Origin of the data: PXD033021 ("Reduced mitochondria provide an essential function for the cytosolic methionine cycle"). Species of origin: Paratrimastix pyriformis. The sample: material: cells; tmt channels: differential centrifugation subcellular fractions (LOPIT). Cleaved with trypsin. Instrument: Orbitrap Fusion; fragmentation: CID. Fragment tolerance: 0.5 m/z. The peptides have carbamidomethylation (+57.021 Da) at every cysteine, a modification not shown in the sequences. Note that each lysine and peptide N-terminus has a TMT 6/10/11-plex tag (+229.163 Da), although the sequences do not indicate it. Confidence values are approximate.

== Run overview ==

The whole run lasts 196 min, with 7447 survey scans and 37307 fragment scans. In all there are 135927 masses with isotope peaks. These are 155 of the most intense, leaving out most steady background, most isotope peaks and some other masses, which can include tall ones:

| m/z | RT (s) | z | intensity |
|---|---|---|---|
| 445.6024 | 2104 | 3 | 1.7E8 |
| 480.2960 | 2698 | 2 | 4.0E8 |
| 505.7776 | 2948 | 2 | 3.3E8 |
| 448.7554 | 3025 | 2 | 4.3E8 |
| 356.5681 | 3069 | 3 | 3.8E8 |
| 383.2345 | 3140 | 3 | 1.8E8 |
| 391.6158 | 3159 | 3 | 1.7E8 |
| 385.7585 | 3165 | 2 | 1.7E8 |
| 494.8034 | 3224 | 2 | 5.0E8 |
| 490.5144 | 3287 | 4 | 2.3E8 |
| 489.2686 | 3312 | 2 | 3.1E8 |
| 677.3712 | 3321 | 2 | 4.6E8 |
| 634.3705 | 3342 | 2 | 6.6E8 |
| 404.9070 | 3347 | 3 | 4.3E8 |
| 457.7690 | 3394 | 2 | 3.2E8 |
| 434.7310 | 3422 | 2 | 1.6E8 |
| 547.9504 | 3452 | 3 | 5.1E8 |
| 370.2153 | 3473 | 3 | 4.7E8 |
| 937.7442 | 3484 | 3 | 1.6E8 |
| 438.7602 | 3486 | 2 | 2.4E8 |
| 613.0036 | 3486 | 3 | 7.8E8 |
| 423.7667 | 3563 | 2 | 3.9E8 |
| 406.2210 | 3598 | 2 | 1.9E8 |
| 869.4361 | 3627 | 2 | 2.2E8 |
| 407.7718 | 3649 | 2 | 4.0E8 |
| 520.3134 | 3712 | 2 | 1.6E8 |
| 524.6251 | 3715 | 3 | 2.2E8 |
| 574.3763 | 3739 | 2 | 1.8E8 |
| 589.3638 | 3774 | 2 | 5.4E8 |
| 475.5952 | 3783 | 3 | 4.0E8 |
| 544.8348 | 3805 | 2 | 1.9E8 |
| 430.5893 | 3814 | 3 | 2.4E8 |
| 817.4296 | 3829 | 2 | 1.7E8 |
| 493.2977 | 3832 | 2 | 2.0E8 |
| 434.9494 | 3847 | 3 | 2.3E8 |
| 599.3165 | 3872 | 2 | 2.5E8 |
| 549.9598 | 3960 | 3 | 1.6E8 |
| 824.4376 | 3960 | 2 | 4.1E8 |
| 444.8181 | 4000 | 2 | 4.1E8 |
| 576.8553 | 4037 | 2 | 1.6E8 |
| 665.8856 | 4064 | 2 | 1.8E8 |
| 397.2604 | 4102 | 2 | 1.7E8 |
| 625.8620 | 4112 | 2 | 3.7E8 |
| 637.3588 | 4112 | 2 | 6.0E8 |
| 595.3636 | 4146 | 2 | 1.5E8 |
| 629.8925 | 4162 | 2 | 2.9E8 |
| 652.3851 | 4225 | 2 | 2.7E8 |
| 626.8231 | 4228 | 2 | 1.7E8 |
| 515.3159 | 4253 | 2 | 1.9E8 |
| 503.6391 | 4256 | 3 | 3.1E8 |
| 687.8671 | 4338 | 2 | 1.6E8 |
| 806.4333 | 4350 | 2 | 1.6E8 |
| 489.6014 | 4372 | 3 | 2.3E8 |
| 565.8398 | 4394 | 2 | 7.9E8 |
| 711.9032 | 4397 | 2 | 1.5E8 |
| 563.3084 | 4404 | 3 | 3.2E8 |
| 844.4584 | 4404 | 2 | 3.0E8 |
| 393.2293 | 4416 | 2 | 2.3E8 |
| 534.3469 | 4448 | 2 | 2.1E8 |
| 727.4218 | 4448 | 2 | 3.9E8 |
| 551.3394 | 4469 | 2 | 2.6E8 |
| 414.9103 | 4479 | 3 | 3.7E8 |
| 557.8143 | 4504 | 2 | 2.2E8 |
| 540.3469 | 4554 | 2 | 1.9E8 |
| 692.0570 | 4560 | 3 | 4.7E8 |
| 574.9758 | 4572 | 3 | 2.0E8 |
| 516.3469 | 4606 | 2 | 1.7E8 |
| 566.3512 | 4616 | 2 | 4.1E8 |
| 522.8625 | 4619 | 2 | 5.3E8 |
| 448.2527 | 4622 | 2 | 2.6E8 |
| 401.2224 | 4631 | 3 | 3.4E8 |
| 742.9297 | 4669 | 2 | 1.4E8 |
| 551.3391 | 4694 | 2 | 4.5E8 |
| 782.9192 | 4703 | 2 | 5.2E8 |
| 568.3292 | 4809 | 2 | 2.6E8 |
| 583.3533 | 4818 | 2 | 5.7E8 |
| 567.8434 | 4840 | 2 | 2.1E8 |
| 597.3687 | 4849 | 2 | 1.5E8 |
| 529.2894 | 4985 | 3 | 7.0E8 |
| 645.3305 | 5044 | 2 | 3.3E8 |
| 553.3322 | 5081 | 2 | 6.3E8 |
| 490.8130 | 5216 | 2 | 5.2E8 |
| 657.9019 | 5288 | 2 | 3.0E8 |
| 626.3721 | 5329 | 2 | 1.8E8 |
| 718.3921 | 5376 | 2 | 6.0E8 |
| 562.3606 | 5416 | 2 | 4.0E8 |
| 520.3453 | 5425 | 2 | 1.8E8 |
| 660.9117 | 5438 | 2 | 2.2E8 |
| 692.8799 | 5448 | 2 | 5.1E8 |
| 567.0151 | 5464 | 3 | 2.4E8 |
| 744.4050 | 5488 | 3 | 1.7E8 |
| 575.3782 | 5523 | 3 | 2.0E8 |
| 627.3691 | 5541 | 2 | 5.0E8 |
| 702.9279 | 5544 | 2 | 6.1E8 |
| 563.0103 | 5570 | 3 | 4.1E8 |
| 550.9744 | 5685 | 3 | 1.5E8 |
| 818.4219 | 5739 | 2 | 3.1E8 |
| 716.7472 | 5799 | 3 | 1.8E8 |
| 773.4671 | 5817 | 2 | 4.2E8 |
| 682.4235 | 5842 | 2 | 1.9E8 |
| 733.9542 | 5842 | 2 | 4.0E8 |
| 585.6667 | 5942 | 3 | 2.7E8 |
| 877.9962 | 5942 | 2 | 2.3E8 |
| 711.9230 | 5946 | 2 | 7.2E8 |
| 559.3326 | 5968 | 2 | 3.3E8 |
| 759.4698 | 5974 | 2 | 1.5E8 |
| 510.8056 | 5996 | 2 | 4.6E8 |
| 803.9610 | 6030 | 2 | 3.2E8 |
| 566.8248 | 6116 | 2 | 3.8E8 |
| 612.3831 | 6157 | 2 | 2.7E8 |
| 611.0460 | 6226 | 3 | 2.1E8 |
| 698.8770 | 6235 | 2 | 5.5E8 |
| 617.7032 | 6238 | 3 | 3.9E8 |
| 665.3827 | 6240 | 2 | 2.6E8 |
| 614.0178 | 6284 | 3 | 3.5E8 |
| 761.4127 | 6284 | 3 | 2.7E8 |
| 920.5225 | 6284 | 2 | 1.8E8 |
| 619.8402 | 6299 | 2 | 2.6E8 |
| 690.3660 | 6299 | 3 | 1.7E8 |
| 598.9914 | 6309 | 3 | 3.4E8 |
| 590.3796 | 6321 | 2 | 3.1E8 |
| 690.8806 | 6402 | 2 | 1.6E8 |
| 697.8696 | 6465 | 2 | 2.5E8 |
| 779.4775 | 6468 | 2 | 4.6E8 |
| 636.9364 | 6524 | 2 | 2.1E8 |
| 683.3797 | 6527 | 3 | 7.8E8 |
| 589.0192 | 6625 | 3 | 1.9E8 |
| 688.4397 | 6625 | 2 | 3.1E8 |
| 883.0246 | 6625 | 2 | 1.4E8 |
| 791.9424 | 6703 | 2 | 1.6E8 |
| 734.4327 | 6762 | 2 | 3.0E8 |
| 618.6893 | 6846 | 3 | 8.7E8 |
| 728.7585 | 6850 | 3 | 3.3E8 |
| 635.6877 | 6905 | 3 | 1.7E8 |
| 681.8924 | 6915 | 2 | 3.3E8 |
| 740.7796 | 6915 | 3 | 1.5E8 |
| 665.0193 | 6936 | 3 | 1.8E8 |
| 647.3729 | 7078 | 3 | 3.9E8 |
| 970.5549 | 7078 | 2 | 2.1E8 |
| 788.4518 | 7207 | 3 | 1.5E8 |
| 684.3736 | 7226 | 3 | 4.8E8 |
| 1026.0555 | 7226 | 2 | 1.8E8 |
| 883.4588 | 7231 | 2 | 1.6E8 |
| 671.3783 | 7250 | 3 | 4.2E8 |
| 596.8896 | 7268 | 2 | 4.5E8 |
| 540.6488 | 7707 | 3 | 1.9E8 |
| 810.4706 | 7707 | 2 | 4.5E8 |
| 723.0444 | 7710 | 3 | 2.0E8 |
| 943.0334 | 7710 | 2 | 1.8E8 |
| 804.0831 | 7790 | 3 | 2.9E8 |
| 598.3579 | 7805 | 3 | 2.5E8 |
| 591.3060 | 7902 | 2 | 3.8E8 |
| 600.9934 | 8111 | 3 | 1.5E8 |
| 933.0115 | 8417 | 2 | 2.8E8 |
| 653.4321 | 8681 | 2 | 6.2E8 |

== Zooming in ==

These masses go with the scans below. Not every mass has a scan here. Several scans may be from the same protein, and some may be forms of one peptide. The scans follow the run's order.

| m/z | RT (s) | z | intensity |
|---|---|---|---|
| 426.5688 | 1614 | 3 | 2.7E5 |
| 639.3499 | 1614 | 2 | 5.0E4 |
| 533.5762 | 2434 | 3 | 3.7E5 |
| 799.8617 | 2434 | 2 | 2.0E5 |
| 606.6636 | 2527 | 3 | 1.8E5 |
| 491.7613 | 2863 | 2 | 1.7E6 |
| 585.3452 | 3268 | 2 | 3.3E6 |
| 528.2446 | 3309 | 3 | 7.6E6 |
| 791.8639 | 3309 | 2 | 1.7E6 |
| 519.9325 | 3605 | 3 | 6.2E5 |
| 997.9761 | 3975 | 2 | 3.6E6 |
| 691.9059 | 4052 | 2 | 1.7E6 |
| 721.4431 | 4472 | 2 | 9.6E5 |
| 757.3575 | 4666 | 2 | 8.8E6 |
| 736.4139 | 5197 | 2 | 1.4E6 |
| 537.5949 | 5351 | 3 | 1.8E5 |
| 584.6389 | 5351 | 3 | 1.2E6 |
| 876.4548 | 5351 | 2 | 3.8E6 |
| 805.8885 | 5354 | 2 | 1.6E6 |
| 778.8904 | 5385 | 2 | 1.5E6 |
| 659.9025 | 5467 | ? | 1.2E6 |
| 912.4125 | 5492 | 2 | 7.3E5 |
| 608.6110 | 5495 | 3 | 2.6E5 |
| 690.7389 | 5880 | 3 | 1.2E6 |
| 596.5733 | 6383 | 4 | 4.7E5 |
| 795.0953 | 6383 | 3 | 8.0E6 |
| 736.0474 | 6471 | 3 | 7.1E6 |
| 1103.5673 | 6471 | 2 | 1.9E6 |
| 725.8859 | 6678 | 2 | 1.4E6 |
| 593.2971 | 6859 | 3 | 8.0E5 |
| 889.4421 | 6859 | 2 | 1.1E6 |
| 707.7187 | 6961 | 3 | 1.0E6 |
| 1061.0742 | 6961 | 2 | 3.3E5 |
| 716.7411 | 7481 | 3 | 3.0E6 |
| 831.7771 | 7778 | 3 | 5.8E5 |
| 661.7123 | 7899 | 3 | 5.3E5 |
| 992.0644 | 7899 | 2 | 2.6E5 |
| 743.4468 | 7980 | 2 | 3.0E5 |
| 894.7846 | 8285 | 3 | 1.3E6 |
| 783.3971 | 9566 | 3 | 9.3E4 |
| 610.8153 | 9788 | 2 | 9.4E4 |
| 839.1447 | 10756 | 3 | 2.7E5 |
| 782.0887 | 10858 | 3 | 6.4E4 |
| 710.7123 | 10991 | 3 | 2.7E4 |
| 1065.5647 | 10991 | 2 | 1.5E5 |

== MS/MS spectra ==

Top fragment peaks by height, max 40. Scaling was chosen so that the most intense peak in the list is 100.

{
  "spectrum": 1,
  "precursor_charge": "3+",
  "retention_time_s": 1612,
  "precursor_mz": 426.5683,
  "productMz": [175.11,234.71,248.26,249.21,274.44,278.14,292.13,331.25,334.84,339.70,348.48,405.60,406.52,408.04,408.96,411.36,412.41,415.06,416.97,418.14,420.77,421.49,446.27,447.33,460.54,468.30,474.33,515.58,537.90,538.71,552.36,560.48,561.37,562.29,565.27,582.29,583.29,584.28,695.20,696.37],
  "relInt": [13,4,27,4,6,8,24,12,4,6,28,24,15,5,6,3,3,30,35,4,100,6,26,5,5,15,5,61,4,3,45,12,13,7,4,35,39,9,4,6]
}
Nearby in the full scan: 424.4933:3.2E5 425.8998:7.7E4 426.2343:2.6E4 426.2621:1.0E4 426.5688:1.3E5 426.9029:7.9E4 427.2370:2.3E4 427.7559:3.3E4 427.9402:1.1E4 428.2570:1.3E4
Matched peaks: 175.11: y1; 234.71: y4²⁺; 278.14: y7³⁺; 292.13: b3²⁺ or y5²⁺; 331.25: y3 or b1; 348.48: y6²⁺ or b4²⁺; 405.60: b5²⁺; 416.97: y7²⁺; 420.77: p-H2O³⁺; 446.27: b2; 447.33: b2 M+1; 468.30: y4; 552.36: b8²⁺; 582.29: y5; 583.29: b3; 584.28: b3 M+1; 696.37: b4
ID: TDHINHGVR
Confidence: 0.99

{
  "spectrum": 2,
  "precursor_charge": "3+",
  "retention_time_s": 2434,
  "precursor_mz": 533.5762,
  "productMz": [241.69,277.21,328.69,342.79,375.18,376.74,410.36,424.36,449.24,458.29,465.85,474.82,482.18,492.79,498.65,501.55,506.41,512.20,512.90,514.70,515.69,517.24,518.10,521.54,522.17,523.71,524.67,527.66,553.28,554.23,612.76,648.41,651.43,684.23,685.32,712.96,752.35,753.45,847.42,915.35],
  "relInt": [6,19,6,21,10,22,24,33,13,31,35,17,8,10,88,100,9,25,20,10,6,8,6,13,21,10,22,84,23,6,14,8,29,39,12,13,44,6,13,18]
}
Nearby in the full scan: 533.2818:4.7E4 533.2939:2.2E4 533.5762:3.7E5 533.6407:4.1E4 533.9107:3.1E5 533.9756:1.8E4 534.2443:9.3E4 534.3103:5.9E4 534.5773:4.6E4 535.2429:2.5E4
Matched peaks: 241.69: b2²⁺; 277.21: b3²⁺; 342.79: b4²⁺; 375.18: y3; 376.74: y6²⁺; 424.36: b5²⁺; 449.24: y7-H2O²⁺; 458.29: y7²⁺; 465.85: b6-H2O²⁺; 474.82: b6²⁺; 482.18: b2; 514.70: y8-H2O²⁺; 522.17: y4; 523.71: y8²⁺; 527.66: p-H2O³⁺; 553.28: b3; 554.23: b3 M+1; 612.76: b8²⁺; 648.41: b9²⁺; 684.23: b4; 685.32: b4 M+1; 712.96: b10²⁺; 752.35: y6; 753.45: y6 M+1; 847.42: b5; 915.35: y7
ID: HDAMYTEM(ox)AER
Confidence: 0.99

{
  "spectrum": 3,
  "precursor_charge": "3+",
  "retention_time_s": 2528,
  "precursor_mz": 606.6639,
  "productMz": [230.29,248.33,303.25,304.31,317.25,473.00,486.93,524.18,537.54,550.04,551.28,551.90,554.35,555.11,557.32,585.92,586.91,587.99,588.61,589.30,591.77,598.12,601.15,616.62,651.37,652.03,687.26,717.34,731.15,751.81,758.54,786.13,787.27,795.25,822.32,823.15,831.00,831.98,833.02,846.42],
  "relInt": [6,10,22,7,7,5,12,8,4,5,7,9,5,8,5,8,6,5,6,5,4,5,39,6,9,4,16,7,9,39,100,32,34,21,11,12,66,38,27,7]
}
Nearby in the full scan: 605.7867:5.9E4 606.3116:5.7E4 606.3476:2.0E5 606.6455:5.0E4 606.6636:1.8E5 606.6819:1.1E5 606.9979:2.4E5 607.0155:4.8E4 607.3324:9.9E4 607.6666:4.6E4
Matched peaks: 317.25: y3; 486.93: b4²⁺; 551.28: b5²⁺; 651.37: b7²⁺; 687.26: b8²⁺; 717.34: y7; 731.15: y11²⁺; 751.81: b9²⁺; 787.27: b10²⁺; 822.32: b11²⁺; 846.42: y8
ID: QKQEEEAAEAAR
Confidence: 0.99

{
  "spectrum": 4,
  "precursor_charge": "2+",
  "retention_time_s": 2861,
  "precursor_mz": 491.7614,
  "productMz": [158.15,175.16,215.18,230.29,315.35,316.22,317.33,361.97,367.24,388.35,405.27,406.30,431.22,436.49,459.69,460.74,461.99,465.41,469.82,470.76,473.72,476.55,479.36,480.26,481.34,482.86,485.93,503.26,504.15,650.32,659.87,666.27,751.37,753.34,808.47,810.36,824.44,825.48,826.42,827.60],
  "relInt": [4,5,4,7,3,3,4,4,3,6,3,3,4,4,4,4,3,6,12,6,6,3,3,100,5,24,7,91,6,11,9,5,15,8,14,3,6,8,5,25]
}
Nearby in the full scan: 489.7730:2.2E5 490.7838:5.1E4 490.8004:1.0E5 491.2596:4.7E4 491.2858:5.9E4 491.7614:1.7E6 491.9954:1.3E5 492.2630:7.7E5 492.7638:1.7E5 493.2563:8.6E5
Matched peaks: 158.15: y1-NH3; 175.16: y1; 215.18: y2-NH3; 317.33: b1; 388.35: b2; 480.26: y4; 481.34: y4 M+1; 482.86: p-H2O²⁺; 503.26: b3; 504.15: b3 M+1; 650.32: b4; 666.27: y6; 751.37: b5; 808.47: b6
ID: SADFTGR
Confidence: 0.99

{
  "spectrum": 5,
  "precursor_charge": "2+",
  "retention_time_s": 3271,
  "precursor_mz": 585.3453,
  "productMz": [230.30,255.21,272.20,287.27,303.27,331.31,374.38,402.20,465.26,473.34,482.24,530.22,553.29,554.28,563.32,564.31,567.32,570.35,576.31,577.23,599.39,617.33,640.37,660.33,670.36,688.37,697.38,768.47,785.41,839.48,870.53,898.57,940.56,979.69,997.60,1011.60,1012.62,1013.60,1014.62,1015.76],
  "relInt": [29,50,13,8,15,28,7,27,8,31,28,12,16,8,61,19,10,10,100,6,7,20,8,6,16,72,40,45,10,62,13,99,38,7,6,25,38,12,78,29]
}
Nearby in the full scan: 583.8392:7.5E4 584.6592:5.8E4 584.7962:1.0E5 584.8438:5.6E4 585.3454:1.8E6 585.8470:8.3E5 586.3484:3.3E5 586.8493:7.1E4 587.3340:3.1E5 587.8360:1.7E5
Matched peaks: 272.20: y2; 303.27: a1; 331.31: b1; 374.38: a2; 402.20: b2; 465.26: y4-NH3; 473.34: b3; 482.24: y4; 530.22: b4; 553.29: y5; 576.31: p-H2O²⁺; 599.39: b5-H2O; 617.33: b5; 640.37: y6; 660.33: a6; 670.36: b6-H2O; 688.37: b6; 697.38: y7; 768.47: y8; 785.41: b7; 839.48: y9; 870.53: a8; 898.57: b8
ID: TAAGSAPLPR
Confidence: 0.99

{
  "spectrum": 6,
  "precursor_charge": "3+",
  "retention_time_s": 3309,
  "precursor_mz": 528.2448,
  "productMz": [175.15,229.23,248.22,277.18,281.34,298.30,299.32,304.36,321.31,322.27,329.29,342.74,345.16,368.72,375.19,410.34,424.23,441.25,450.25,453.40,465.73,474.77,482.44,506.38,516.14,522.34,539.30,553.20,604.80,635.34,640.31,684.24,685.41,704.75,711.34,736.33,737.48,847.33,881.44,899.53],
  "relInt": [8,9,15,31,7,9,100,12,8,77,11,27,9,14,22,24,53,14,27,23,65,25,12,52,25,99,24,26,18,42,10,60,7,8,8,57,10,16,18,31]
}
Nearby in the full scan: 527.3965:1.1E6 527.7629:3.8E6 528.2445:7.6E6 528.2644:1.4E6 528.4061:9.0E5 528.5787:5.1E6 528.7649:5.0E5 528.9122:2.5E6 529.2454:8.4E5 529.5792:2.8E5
Compared with scan 2, the neutral mass is about 15.99 Da lighter. The peaks in common include scan 2's b3, b3²⁺, b4, b4²⁺, b5, b5²⁺, b6²⁺ and y3. Moved by the same mass, divided by the ion's charge: that scan's b8²⁺ to 604.80, b9²⁺ to 640.31, b10²⁺ to 704.75, y4 to 506.38, y6 to 736.33.
Matched peaks: 175.15: y1; 277.18: b3²⁺; 304.36: y2; 342.74: b4²⁺; 368.72: y6²⁺; 375.19: y3; 424.23: b5²⁺; 441.25: y7-H2O²⁺; 450.25: y7²⁺; 465.73: b6-H2O²⁺; 474.77: b6²⁺; 482.44: b2; 506.38: y4; 516.14: y8²⁺; 522.34: p-H2O³⁺; 539.30: b7²⁺; 553.20: b3; 604.80: b8²⁺; 635.34: y5; 640.31: b9²⁺; 684.24: b4; 685.41: b4 M+1; 704.75: b10²⁺; 736.33: y6; 737.48: y6 M+1; 847.33: b5; 899.53: y7
ID: HDAMYTEMAER
Confidence: 0.99

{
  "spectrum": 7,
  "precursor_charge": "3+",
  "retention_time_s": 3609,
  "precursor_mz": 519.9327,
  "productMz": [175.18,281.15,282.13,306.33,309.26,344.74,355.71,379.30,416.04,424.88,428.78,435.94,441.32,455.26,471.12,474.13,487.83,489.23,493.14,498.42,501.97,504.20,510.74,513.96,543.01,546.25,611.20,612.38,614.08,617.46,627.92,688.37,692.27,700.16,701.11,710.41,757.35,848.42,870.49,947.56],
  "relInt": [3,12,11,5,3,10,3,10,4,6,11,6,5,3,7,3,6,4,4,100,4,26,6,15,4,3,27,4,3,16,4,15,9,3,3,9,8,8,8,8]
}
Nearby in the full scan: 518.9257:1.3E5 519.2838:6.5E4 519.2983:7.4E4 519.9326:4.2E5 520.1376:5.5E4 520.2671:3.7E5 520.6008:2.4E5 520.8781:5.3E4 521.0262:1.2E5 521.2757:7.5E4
Matched peaks: 175.18: y1; 306.33: y5²⁺; 344.74: b5²⁺; 355.71: y6²⁺; 435.94: y7²⁺; 441.32: y3; 498.42: y4; 513.96: p-H2O³⁺; 546.25: b3; 611.20: y5; 612.38: y5 M+1; 617.46: b4; 688.37: b5; 692.27: b11²⁺; 710.41: y6; 848.42: b6; 870.49: y7; 947.56: b7
ID: GVCAACVLGHER
Confidence: 0.99

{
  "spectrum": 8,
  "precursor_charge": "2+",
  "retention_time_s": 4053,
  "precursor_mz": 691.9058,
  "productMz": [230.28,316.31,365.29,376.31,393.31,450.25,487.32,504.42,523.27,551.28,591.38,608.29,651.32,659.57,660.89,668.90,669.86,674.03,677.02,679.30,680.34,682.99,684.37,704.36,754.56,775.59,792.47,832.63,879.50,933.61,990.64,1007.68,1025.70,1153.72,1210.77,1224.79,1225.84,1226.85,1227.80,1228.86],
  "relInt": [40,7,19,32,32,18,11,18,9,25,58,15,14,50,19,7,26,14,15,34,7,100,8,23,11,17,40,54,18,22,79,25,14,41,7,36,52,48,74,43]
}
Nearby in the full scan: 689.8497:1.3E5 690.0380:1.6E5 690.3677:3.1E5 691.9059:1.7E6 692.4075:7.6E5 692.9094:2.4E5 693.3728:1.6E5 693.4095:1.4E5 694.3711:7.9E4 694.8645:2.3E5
Matched peaks: 365.29: a1; 376.31: y1; 393.31: b1; 450.25: b2; 487.32: y2-NH3; 504.42: y2; 523.27: a3; 551.28: b3; 591.38: y3; 608.29: b4; 679.30: b5; 680.34: b5 M+1; 682.99: p-H2O²⁺; 704.36: y4; 775.59: y5; 792.47: b6; 832.63: y6; 879.50: b7; 933.61: y7; 990.64: y8; 1007.68: b8
ID: YGTGALSQK
Confidence: 0.99

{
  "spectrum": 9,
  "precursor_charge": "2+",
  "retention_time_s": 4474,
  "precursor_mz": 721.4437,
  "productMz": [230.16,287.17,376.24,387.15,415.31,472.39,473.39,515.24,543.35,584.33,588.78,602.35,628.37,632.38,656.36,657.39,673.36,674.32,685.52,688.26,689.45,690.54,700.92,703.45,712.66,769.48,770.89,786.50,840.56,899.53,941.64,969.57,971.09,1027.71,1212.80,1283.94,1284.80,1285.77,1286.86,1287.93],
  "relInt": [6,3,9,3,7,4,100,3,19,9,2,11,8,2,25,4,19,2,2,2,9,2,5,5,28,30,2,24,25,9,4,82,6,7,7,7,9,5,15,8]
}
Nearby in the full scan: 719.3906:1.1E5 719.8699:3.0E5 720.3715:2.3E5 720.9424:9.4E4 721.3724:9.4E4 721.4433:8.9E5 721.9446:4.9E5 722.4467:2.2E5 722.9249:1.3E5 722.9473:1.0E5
Matched peaks: 287.17: b1; 376.24: y1; 387.15: a2; 415.31: b2; 473.39: y2; 515.24: a3; 543.35: b3; 584.33: y3-H2O; 602.35: y3; 628.37: a4; 656.36: b4; 657.39: b4 M+1; 673.36: y4; 674.32: y4 M+1; 712.66: p-H2O²⁺; 769.48: b5; 786.50: y5; 840.56: b6; 899.53: y6; 941.64: a7; 969.57: b7; 1027.71: y7
ID: GQQILAEPK
Confidence: 0.99

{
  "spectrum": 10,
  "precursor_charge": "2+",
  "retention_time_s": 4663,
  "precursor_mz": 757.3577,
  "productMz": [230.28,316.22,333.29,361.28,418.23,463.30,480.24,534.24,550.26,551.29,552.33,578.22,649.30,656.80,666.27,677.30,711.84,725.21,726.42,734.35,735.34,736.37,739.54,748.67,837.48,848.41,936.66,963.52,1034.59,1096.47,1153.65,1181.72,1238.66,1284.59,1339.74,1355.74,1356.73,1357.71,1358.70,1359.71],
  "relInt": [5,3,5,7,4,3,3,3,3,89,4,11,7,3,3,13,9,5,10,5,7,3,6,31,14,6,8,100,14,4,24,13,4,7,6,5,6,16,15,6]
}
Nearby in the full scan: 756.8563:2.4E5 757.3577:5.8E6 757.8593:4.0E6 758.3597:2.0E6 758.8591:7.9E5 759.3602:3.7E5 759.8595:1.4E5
Matched peaks: 316.22: y3-NH3; 361.28: b1; 418.23: b2; 463.30: y4-NH3; 480.24: y4; 534.24: y5-NH3; 550.26: a3; 551.29: y5; 552.33: y5 M+1; 578.22: b3; 666.27: y6; 677.30: b4; 734.35: b5; 748.67: p-H2O²⁺; 837.48: y8; 848.41: b6; 936.66: y9; 963.52: b7; 1034.59: b8; 1096.47: y10; 1153.65: y11; 1181.72: b9; 1238.66: b10; 1339.74: b11
ID: MGCVGNDAFGTR
Confidence: 0.99

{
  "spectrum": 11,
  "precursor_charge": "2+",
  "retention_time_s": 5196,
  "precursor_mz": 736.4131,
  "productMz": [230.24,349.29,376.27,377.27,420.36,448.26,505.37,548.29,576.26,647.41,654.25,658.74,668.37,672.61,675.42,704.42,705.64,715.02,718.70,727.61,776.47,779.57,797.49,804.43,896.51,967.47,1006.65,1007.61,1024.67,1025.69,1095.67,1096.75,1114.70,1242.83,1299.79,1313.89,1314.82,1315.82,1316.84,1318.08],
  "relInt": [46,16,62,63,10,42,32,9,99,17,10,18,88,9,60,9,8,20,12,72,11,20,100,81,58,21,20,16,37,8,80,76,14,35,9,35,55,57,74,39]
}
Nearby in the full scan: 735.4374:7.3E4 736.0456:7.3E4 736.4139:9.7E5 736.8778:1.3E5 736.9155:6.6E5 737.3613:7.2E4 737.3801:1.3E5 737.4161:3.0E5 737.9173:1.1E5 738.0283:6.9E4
Matched peaks: 349.29: a1; 376.27: y1; 377.27: b1; 420.36: a2; 448.26: b2; 505.37: y2; 548.29: a3 or y7²⁺; 576.26: b3; 647.41: a4; 668.37: y3; 675.42: b4; 727.61: p-H2O²⁺; 776.47: a5; 797.49: y4; 804.43: b5; 896.51: y5; 967.47: b6; 1006.65: y6-H2O; 1024.67: y6; 1025.69: y6 M+1; 1095.67: y7
ID: FAQVEYEK
Confidence: 0.99

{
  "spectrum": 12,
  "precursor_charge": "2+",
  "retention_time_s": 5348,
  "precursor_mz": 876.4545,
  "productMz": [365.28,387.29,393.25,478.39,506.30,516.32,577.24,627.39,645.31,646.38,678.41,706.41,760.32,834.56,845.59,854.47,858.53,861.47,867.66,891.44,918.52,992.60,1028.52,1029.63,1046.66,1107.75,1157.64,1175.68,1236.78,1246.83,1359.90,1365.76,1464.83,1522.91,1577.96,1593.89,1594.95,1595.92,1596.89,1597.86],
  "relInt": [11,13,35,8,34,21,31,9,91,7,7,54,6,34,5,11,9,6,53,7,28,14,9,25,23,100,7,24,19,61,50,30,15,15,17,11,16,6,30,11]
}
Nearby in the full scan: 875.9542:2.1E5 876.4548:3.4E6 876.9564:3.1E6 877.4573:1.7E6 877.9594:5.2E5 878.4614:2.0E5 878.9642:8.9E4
Matched peaks: 365.28: a1; 387.29: y3; 393.25: b1; 478.39: a2; 506.30: b2; 516.32: y4; 577.24: b3; 627.39: y5-H2O; 645.31: y5; 646.38: y5 M+1; 678.41: a4; 706.41: b4; 760.32: y6; 834.56: b5; 861.47: y7; 867.66: p-H2O²⁺; 891.44: b6; 918.52: y8; 992.60: b7; 1028.52: y9-H2O; 1029.63: y9-NH3; 1046.66: y9; 1107.75: b8; 1157.64: y10-H2O; 1175.68: y10; 1236.78: b9; 1246.83: y11; 1359.90: y12; 1365.76: b10; 1464.83: b11; 1577.96: b12
ID: YLAEQGTDEEVLR
Confidence: 0.99

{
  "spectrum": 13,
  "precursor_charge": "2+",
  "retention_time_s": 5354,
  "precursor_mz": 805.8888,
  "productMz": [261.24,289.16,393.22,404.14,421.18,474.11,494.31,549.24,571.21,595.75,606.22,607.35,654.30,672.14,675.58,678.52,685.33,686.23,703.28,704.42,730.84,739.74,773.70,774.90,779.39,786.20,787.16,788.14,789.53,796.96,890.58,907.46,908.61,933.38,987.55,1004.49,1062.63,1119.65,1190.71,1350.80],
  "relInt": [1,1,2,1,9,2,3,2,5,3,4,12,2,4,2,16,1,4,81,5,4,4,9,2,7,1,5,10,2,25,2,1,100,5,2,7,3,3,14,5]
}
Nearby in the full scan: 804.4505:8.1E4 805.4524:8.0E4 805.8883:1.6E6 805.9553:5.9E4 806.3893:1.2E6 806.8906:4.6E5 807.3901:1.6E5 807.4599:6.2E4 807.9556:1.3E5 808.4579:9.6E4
Matched peaks: 261.24: y2; 404.14: y3-NH3; 421.18: y3; 494.31: b2; 549.24: y5; 606.22: y6; 607.35: b3; 678.52: b4; 686.23: y7-NH3; 703.28: y7; 704.42: y7 M+1; 779.39: a5; 789.53: b5-H2O; 796.96: p-H2O²⁺; 890.58: b6-H2O; 908.61: b6; 933.38: y9; 987.55: b7-H2O; 1004.49: y10; 1062.63: b8; 1119.65: b9; 1190.71: b10; 1350.80: b11
ID: YTLAETPGGACQN
Confidence: 0.99

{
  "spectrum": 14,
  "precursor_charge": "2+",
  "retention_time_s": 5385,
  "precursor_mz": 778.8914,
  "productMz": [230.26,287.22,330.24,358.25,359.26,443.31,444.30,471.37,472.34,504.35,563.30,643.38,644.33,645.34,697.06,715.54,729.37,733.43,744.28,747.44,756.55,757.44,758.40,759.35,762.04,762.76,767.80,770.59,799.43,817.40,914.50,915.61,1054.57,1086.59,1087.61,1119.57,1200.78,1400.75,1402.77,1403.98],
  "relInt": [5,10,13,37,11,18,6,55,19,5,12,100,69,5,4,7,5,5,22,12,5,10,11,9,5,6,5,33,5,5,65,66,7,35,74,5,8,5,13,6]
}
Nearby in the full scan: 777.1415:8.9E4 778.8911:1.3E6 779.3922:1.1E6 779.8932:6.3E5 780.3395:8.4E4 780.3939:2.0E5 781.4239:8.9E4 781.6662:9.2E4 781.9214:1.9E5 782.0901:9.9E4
Matched peaks: 287.22: b1; 330.24: a2; 358.25: b2; 359.26: b2 M+1; 443.31: a3; 471.37: b3; 472.34: b3 M+1; 643.38: y5; 758.40: y6; 799.43: b6; 914.50: b7; 1086.59: y9
ID: GAIPCAN(deam)GFYTR
Confidence: 0.65

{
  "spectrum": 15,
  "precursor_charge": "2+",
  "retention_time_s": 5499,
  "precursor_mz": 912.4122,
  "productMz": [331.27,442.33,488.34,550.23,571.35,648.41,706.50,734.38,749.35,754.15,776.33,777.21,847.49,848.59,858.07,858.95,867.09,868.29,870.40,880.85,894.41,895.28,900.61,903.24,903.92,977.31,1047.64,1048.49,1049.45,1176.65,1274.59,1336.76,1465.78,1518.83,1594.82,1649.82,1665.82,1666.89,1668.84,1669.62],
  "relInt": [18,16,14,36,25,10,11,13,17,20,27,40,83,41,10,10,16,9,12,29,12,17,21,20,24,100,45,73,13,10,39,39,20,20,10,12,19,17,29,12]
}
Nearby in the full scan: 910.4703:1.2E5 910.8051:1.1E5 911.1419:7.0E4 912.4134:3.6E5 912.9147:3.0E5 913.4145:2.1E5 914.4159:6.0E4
Matched peaks: 331.27: a1; 488.34: b2; 550.23: y4; 648.41: b3; 749.35: a4; 776.33: y6; 777.21: b4; 847.49: y7; 848.59: y7 M+1; 903.24: p-H2O²⁺; 977.31: b6; 1047.64: y9; 1048.49: b7; 1049.45: b7 M+1; 1176.65: y10; 1274.59: b9; 1336.76: y11; 1465.78: y12; 1518.83: b11; 1649.82: b12
ID: EECEAEAPEMLMR
Confidence: 0.99

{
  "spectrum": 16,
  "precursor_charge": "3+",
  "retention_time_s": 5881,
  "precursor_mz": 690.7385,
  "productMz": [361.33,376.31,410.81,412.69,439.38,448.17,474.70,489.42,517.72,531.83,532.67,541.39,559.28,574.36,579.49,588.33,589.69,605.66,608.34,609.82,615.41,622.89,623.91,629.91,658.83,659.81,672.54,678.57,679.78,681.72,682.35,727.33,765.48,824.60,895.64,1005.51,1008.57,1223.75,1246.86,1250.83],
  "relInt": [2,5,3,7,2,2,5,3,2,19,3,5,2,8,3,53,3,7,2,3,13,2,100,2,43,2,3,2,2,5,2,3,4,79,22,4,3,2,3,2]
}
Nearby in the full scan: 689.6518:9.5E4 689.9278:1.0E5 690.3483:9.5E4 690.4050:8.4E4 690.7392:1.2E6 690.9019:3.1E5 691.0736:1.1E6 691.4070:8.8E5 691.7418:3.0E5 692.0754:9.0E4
Matched peaks: 361.33: b4²⁺; 410.81: b5²⁺; 531.83: b8²⁺; 541.39: y5; 588.33: b9²⁺; 608.34: b3; 623.91: b10²⁺; 672.54: b11²⁺; 727.33: y7; 765.48: b13²⁺; 824.60: y8; 895.64: y9; 1008.57: y10; 1246.86: b10; 1250.83: y13
ID: QLHLVGANLAPGEPVAVR
Confidence: 0.99

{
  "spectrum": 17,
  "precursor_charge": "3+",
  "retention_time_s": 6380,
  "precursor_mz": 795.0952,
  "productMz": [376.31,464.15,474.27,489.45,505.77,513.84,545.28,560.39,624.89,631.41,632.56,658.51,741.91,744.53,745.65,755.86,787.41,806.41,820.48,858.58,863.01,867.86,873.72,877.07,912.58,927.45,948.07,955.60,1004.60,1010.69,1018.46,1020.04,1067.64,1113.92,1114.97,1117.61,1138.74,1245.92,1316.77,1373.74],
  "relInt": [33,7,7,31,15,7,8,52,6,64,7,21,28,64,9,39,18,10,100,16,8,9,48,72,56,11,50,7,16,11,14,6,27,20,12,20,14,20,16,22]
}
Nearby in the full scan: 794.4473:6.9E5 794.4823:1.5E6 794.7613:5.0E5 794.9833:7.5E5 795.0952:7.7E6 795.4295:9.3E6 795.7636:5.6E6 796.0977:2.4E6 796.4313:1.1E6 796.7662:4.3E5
Matched peaks: 376.31: y1; 474.27: b2; 489.45: y2; 505.77: y7²⁺; 545.28: b3; 560.39: y3; 624.89: y10-H2O²⁺; 631.41: y4; 632.56: y4 M+1; 658.51: b4; 744.53: y5; 745.65: y5 M+1; 755.86: b12²⁺; 787.41: b5; 820.48: b13²⁺; 858.58: b6; 873.72: y6; 877.07: b14²⁺; 912.58: b15²⁺; 948.07: b16²⁺; 955.60: y16²⁺; 1004.60: b17²⁺; 1010.69: y7; 1018.46: b7; 1020.04: y17²⁺; 1067.64: y8; 1117.61: b8; 1138.74: y9; 1316.77: b10; 1373.74: b11
ID: DEALEACVQAGHELAAIK
Confidence: 0.99

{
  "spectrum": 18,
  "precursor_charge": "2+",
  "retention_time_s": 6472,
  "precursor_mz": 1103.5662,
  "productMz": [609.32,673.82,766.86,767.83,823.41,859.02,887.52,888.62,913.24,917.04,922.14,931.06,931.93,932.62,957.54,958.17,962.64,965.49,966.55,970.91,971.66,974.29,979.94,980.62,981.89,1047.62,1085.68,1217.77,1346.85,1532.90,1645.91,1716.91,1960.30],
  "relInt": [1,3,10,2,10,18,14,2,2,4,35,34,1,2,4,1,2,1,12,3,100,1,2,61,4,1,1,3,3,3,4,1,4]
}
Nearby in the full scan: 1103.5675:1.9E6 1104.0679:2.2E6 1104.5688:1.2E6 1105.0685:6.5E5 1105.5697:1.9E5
Matched peaks: 673.82: b8²⁺; 766.86: b10²⁺; 823.41: b11²⁺; 859.02: b12²⁺; 887.52: b4 or b13²⁺; 922.14: b14-H2O²⁺; 931.06: b14²⁺; 971.66: b15-H2O²⁺; 980.62: b15²⁺; 1047.62: b5; 1217.77: b7; 1346.85: b8; 1532.90: b10; 1645.91: b11; 1716.91: b12; 1960.30: b15
ID: GKNECGIEGEIAGSVPM
Confidence: 0.98

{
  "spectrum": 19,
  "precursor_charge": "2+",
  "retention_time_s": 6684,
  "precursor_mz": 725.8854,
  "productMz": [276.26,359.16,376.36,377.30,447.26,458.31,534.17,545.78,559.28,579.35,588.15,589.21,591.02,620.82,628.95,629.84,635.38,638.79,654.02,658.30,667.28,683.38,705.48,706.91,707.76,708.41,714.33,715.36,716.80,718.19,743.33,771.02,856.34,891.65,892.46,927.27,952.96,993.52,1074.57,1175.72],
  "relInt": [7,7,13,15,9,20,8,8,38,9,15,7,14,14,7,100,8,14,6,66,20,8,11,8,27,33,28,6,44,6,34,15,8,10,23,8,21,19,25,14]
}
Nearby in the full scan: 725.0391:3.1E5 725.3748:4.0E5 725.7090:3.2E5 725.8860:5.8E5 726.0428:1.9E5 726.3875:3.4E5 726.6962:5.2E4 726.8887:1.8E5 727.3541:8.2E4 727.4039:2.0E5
Matched peaks: nothing assigned
ID: no peptide assigned

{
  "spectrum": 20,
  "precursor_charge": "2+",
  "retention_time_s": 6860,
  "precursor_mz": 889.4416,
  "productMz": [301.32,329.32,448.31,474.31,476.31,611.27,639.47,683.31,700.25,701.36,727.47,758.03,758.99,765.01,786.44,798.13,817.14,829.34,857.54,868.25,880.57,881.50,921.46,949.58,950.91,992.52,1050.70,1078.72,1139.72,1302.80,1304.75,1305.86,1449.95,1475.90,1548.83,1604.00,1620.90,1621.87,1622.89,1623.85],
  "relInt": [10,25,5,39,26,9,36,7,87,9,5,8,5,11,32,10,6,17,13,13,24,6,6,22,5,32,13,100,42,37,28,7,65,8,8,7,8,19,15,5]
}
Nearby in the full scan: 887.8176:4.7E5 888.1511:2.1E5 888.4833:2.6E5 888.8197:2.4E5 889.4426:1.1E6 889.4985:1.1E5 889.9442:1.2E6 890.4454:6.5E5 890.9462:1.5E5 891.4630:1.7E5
Matched peaks: 301.32: a1; 329.32: b1; 448.31: a2; 474.31: y4; 476.31: b2; 611.27: a3; 639.47: b3; 683.31: y6-NH3; 700.25: y6; 701.36: y6 M+1; 786.44: b4; 829.34: y7; 880.57: p-H2O²⁺; 921.46: a5; 949.58: b5; 992.52: y8; 1050.70: a6; 1078.72: b6; 1139.72: y9; 1302.80: y10; 1304.75: b8; 1305.86: b8 M+1; 1449.95: y11; 1475.90: b10; 1604.00: b11
ID: VFYFYEPEGNQR
Confidence: 0.99

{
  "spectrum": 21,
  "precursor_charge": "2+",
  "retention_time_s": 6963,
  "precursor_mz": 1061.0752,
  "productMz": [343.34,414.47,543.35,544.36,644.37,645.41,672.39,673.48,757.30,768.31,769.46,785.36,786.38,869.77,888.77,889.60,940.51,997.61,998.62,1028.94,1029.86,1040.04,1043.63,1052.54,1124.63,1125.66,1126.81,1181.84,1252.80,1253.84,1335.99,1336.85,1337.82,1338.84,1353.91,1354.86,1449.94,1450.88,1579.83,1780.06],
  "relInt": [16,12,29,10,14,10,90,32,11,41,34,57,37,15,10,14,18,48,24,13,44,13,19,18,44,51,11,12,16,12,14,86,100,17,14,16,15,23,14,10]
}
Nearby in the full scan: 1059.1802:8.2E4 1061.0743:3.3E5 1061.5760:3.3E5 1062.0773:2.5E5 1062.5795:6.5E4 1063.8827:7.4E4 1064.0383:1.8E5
Matched peaks: 343.34: b1; 414.47: b2; 543.35: b3; 544.36: b3 M+1; 644.37: a4; 672.39: b4; 673.48: b4 M+1; 768.31: y7; 785.36: b5; 786.38: b5 M+1; 869.77: y8; 940.51: y9; 997.61: b7; 998.62: b7 M+1; 1124.63: y11; 1181.84: b9; 1252.80: b10; 1253.84: b10 M+1; 1335.99: b11-H2O; 1336.85: y13; 1353.91: b11; 1449.94: y14; 1450.88: b12
ID: LAEEIPDALATPPSNPTR
Confidence: 0.99

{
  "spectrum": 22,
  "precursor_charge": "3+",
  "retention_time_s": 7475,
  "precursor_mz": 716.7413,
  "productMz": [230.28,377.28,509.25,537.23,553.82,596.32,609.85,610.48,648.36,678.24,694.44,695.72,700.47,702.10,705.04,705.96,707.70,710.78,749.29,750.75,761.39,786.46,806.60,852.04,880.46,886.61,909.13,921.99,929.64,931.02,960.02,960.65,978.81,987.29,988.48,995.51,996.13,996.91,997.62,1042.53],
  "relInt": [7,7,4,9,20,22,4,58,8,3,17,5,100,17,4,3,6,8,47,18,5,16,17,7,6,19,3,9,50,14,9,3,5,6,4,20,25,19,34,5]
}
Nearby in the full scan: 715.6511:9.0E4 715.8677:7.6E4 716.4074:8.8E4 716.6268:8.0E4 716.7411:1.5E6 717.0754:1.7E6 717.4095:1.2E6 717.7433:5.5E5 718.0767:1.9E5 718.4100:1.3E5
Matched peaks: 377.28: b1; 509.25: a2; 537.23: b2; 553.82: b5²⁺; 610.48: b6²⁺; 648.36: y6; 694.44: b8²⁺; 700.47: y11²⁺; 710.78: p-H2O³⁺; 749.29: b4; 750.75: b9²⁺; 761.39: y7; 786.46: b10²⁺; 806.60: y13²⁺; 852.04: b11²⁺; 880.46: b12²⁺; 886.61: y14²⁺; 921.99: b13-H2O²⁺; 929.64: y9; 931.02: b13²⁺; 1042.53: y10
ID: FCPDKLPAIAMGTLR
Confidence: 0.99

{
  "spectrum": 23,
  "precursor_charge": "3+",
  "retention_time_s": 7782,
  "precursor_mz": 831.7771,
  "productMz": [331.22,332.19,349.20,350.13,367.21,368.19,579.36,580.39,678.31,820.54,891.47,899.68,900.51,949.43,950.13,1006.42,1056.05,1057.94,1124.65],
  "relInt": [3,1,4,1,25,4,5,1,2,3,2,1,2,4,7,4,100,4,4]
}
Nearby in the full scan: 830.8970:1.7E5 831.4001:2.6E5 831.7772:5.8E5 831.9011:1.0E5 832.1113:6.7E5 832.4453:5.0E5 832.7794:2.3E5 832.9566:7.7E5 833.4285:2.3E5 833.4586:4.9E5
Matched peaks: nothing assigned
ID: none found

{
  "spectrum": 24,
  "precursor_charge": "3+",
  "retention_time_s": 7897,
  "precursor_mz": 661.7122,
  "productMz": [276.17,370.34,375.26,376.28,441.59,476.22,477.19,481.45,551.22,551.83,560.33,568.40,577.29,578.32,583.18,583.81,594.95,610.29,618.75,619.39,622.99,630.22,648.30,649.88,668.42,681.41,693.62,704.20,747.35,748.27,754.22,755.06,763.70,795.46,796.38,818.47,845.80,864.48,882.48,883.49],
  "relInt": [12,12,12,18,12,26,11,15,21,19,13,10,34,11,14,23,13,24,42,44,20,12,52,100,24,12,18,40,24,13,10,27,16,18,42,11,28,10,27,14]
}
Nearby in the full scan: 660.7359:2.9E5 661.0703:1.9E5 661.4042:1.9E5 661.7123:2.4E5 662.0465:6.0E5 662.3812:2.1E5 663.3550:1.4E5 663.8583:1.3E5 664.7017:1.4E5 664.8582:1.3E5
Matched peaks: 276.17: y2; 375.26: y3; 476.22: y4; 477.19: y4 M+1; 551.22: y10²⁺ or b3-NH3; 568.40: b3; 577.29: y5; 578.32: y5 M+1; 583.81: b8²⁺; 594.95: y11²⁺; 618.75: b9²⁺; 648.30: y6; 668.42: b10²⁺; 681.41: b4; 704.20: b11²⁺; 747.35: y7; 748.27: y7 M+1; 795.46: b5; 818.47: y8; 864.48: b6-H2O; 882.48: b6; 883.49: b6 M+1
ID: PQLLNSPWAVATTVTR
Confidence: 0.99

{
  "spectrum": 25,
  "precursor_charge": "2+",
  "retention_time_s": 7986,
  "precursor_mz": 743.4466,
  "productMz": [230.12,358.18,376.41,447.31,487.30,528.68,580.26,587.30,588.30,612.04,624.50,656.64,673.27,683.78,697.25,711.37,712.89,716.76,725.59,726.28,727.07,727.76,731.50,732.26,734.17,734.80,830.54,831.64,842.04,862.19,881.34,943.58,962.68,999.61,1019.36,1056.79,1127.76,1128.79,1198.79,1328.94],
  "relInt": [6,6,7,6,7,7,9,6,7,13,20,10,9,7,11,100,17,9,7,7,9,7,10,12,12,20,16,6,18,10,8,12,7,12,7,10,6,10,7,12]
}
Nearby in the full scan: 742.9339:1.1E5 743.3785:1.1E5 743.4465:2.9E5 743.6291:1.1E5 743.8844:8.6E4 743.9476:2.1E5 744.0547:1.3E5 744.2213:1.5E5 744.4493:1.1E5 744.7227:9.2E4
Matched peaks: 358.18: b1; 487.30: b2; 588.30: b3; 656.64: y6; 734.80: p-H2O²⁺; 830.54: b5; 831.64: b5 M+1; 943.58: b6; 999.61: y9; 1056.79: b7; 1127.76: b8; 1128.79: y10; 1198.79: b9
ID: QETLELLAALR
Confidence: 0.99

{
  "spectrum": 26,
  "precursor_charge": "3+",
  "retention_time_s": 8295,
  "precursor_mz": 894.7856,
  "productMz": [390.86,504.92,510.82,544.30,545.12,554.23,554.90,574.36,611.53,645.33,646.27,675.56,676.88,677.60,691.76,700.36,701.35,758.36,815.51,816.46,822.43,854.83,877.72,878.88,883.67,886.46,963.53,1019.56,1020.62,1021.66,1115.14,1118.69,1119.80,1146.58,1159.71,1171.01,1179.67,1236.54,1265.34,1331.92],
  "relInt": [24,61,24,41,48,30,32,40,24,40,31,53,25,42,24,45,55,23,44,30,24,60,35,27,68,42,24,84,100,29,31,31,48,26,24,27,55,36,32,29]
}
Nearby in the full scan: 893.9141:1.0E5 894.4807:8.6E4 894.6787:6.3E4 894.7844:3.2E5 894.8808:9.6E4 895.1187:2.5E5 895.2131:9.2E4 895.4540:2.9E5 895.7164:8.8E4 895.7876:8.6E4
Matched peaks: 574.36: y4; 645.33: y5; 676.88: y12²⁺; 700.36: b4; 758.36: y6; 815.51: b5; 816.46: b5 M+1; 1019.56: y9; 1118.69: y10
ID: EELVDTNGAGDSFVGGFLAHYVR
Confidence: 0.90

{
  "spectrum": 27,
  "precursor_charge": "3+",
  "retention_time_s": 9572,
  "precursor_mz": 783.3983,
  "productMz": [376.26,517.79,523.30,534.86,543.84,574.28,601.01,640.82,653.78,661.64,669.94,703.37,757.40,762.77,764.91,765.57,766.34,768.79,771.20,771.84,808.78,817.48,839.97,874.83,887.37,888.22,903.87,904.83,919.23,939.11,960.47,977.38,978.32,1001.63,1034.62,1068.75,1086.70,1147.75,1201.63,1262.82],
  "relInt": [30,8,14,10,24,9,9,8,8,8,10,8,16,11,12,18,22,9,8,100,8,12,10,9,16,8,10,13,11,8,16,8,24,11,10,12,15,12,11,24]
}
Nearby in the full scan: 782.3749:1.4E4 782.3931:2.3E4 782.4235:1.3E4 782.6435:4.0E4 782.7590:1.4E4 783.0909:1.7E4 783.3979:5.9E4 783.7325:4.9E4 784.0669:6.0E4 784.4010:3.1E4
Matched peaks: 517.79: b6²⁺; 543.84: y11²⁺; 703.37: y7; 766.34: b11²⁺; 817.48: y8; 887.37: b5; 888.22: b5 M+1; 1001.63: b16²⁺; 1034.62: b6; 1086.70: y11; 1147.75: b7; 1201.63: y12; 1262.82: b8
ID: AYFEFFLDPTANGDLATAR
Confidence: 0.90

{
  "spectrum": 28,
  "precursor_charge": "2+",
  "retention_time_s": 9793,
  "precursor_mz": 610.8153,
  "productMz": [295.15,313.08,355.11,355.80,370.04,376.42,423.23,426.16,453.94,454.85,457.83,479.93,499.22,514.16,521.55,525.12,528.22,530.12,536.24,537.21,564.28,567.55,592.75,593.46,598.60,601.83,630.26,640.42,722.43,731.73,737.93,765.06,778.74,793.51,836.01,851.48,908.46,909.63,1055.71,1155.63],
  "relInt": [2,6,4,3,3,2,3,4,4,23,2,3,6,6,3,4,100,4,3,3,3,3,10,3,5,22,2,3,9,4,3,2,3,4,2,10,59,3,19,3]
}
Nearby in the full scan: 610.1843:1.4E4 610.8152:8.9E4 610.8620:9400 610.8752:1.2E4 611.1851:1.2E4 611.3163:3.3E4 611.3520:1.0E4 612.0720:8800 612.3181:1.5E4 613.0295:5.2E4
Matched peaks: 295.15: y2-H2O; 313.08: y2; 370.04: y3; 499.22: y4; 601.83: p-H2O²⁺; 722.43: b4; 851.48: b5; 908.46: b6; 909.63: b6 M+1; 1055.71: b7
ID: VMYVEGFF
Confidence: 0.99

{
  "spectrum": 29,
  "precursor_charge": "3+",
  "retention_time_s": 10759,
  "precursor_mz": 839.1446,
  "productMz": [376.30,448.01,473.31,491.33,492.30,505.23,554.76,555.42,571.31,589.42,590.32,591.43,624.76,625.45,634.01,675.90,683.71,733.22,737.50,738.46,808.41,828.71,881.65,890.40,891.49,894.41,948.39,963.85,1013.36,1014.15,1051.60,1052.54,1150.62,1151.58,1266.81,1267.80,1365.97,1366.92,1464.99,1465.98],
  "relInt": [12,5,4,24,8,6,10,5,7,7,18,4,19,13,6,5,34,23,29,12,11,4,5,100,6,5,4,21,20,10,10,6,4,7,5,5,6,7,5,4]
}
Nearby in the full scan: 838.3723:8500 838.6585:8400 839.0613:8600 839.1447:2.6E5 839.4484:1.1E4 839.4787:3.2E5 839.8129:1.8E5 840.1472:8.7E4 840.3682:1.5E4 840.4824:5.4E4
Matched peaks: 376.30: y1; 473.31: y2-H2O; 491.33: y2; 492.30: y2 M+1; 554.76: b9²⁺; 571.31: b4; 589.42: b10-H2O²⁺; 590.32: y3; 591.43: y3 M+1; 634.01: b11²⁺; 683.71: b12²⁺; 733.22: b13²⁺; 737.50: y4; 738.46: y4 M+1; 808.41: y5; 890.40: b16²⁺; 963.85: b17²⁺; 1013.36: b18²⁺; 1051.60: y7; 1052.54: y7 M+1; 1150.62: y8; 1266.81: b11; 1267.80: b11 M+1; 1365.97: b12; 1464.99: b13; 1465.98: b13 M+1
ID: GLGNPLLDVSAVVDQAFVDK
Confidence: 0.99

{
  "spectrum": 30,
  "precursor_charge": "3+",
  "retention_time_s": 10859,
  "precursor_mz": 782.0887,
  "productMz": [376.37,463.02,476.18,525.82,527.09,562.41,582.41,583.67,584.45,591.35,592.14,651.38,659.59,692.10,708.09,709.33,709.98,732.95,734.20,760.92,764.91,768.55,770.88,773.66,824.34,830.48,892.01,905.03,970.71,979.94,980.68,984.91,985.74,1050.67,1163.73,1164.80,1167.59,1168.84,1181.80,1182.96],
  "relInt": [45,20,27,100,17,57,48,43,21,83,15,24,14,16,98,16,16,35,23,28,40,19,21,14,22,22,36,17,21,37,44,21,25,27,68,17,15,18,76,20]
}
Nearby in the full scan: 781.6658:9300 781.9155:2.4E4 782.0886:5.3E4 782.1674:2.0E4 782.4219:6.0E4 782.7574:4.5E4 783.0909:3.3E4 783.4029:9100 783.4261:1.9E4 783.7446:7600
Matched peaks: 376.37: y1; 476.18: b2; 525.82: b7²⁺; 562.41: y2; 582.41: b8²⁺; 591.35: y7²⁺; 760.92: b11²⁺; 824.34: y4; 892.01: b13²⁺; 984.91: b14²⁺; 1050.67: b7; 1163.73: b8; 1164.80: b8 M+1; 1181.80: y7; 1182.96: y7 M+1
ID: MDM(ox)SIQVIPFIDFWK
Confidence: 0.65
Next best: M(ox)DMSIQVIPFIDFWK, probability 0.35

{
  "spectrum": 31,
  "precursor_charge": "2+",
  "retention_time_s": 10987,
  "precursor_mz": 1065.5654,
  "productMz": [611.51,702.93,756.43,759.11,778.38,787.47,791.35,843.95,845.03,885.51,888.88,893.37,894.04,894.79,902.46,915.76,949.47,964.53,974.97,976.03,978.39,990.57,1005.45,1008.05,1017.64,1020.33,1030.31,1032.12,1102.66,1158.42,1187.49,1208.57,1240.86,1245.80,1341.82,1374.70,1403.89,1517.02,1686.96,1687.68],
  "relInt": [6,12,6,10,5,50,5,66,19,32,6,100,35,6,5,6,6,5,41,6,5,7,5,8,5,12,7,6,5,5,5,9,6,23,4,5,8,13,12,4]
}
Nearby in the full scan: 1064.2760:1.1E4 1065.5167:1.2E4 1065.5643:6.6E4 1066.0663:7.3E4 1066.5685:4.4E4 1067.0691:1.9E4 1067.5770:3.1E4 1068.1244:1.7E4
Matched peaks: 756.43: b6; 885.51: b7; 964.53: b8-H2O; 1240.86: b10; 1245.80: y10; 1374.70: y11; 1403.89: b11; 1517.02: b12; 1686.96: b14
ID: TALGALEPEEYLGLVYY
Confidence: 0.90

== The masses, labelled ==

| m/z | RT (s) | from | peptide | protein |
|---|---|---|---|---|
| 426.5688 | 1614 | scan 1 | TDHINHGVR | ATP-dependent RNA helicase RhlE (A0ABQ8UGM7) |
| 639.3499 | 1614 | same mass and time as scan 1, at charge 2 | TDHINHGVR | ATP-dependent RNA helicase RhlE (A0ABQ8UGM7) |
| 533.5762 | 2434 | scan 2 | HDAMYTEM(ox)AER | Adenosine kinase (A0ABQ8UGW6) |
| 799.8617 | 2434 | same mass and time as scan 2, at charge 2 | HDAMYTEM(ox)AER | Adenosine kinase (A0ABQ8UGW6) |
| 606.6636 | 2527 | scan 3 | QKQEEEAAEAAR | Uncharacterized protein (A0ABQ8UJJ6) |
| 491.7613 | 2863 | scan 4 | SADFTGR | ATP-dependent RNA helicase RhlE (A0ABQ8UGM7) |
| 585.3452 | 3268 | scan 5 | TAAGSAPLPR | ATP-dependent RNA helicase RhlE (A0ABQ8UGM7) |
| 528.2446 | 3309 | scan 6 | HDAMYTEMAER | Adenosine kinase (A0ABQ8UGW6) |
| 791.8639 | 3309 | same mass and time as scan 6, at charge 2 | HDAMYTEMAER | Adenosine kinase (A0ABQ8UGW6) |
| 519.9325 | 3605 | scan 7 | GVCAACVLGHER | Adenosine kinase (A0ABQ8UGW6) |
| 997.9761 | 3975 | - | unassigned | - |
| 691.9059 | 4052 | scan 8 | YGTGALSQK | Serine/threonine protein phosphatase 2A regulatory subunit B''beta (A0ABQ8UUH0) |
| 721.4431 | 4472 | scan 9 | GQQILAEPK | Adenosine kinase (A0ABQ8UGW6) |
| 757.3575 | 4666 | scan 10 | MGCVGNDAFGTR | Adenosine kinase (A0ABQ8UGW6) |
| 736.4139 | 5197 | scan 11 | FAQVEYEK | Serine/threonine protein phosphatase 2A regulatory subunit B''beta (A0ABQ8UUH0) |
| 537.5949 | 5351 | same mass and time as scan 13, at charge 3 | YTLAETPGGACQN | Adenosine kinase (A0ABQ8UGW6) |
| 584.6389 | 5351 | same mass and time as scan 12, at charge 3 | YLAEQGTDEEVLR | ATP-dependent RNA helicase RhlE (A0ABQ8UGM7) |
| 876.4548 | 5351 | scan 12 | YLAEQGTDEEVLR | ATP-dependent RNA helicase RhlE (A0ABQ8UGM7) |
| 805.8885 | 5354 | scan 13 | YTLAETPGGACQN | Adenosine kinase (A0ABQ8UGW6) |
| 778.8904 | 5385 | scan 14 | GAIPCAN(deam)GFYTR (uncertain) | ATP-dependent RNA helicase RhlE (A0ABQ8UGM7), if the peptide is right |
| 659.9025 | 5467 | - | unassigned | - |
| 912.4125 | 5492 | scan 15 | EECEAEAPEMLMR | ATP-dependent RNA helicase RhlE (A0ABQ8UGM7) |
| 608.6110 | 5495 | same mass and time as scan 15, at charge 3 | EECEAEAPEMLMR | ATP-dependent RNA helicase RhlE (A0ABQ8UGM7) |
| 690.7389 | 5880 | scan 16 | QLHLVGANLAPGEPVAVR | ATP-dependent RNA helicase RhlE (A0ABQ8UGM7) |
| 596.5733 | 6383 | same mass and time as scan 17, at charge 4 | DEALEACVQAGHELAAIK | Adenosine kinase (A0ABQ8UGW6) |
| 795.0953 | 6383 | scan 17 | DEALEACVQAGHELAAIK | Adenosine kinase (A0ABQ8UGW6) |
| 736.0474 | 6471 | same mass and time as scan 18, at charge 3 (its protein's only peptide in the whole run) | GKNECGIEGEIAGSVPM | Cathepsin B (A0ABQ8UM78) (rests on one peptide) |
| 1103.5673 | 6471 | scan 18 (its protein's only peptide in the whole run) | GKNECGIEGEIAGSVPM | Cathepsin B (A0ABQ8UM78) (rests on one peptide) |
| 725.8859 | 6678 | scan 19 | unassigned | - |
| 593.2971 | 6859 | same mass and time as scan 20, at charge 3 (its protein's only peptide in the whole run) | VFYFYEPEGNQR | CAMK family protein kinase (A0ABQ8UGN9) (rests on one peptide) |
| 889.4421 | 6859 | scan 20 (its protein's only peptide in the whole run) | VFYFYEPEGNQR | CAMK family protein kinase (A0ABQ8UGN9) (rests on one peptide) |
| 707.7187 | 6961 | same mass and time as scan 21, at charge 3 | LAEEIPDALATPPSNPTR | Uncharacterized protein (A0ABQ8UJJ6) |
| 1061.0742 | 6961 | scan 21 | LAEEIPDALATPPSNPTR | Uncharacterized protein (A0ABQ8UJJ6) |
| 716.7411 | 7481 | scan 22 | FCPDKLPAIAMGTLR | Uncharacterized protein (A0ABQ8UZ49) |
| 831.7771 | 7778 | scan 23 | unassigned | - |
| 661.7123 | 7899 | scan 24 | PQLLNSPWAVATTVTR | ATP-dependent RNA helicase RhlE (A0ABQ8UGM7) |
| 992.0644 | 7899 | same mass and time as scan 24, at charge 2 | PQLLNSPWAVATTVTR | ATP-dependent RNA helicase RhlE (A0ABQ8UGM7) |
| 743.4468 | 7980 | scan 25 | QETLELLAALR | Uncharacterized protein (A0ABQ8UJJ6) |
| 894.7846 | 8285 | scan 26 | EELVDTNGAGDSFVGGFLAHYVR | Adenosine kinase (A0ABQ8UGW6) |
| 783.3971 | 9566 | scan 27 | AYFEFFLDPTANGDLATAR | ATP-dependent RNA helicase RhlE (A0ABQ8UGM7) |
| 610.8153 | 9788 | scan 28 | VMYVEGFF | Adenosine kinase (A0ABQ8UGW6) |
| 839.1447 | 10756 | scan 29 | GLGNPLLDVSAVVDQAFVDK | Adenosine kinase (A0ABQ8UGW6) |
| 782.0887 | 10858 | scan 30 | MDM(ox)SIQVIPFIDFWK (site uncertain) | Uncharacterized protein (A0ABQ8UZ49) |
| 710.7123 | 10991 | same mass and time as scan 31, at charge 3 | TALGALEPEEYLGLVYY | ATP-dependent RNA helicase RhlE (A0ABQ8UGM7) |
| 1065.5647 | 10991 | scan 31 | TALGALEPEEYLGLVYY | ATP-dependent RNA helicase RhlE (A0ABQ8UGM7) |

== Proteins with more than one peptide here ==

- Scans 1, 4, 5, 12, 15, 16, 24, 27 and 31: 9 peptides of ATP-dependent RNA helicase RhlE (PAPYR_6451, A0ABQ8UGM7). These scans cover residues 176-191, 219-231, 280-288, 1209-1221, 1243-1249, 1351-1367, 1539-1557, 1670-1687 and 1784-1793 of its 1858 residues. Scan 14 may belong here too.
- Scans 2, 6, 7, 9, 10, 13, 17, 26, 28 and 29: 9 peptides of Adenosine kinase (PAPYR_5694, A0ABQ8UGW6). These scans cover residues 12-31, 37-69, 87-98, 121-132, 163-170 and 295-335 of its 344 residues.
- Scans 3, 21 and 25: 3 peptides of Uncharacterized protein (PAPYR_6556, A0ABQ8UJJ6). These scans cover residues 197-214, 219-229 and 1252-1263 of its 1809 residues.
- Scans 8 and 11: 2 peptides of Serine/threonine protein phosphatase 2A regulatory subunit B''beta (PAPYR_1160, A0ABQ8UUH0). These scans cover residues 62-70 and 219-226 of its 258 residues.
- Scans 22 and 30: 2 peptides of Uncharacterized protein (PAPYR_1210, A0ABQ8UZ49). These scans cover residues 69-83 and 200-214 of its 244 residues.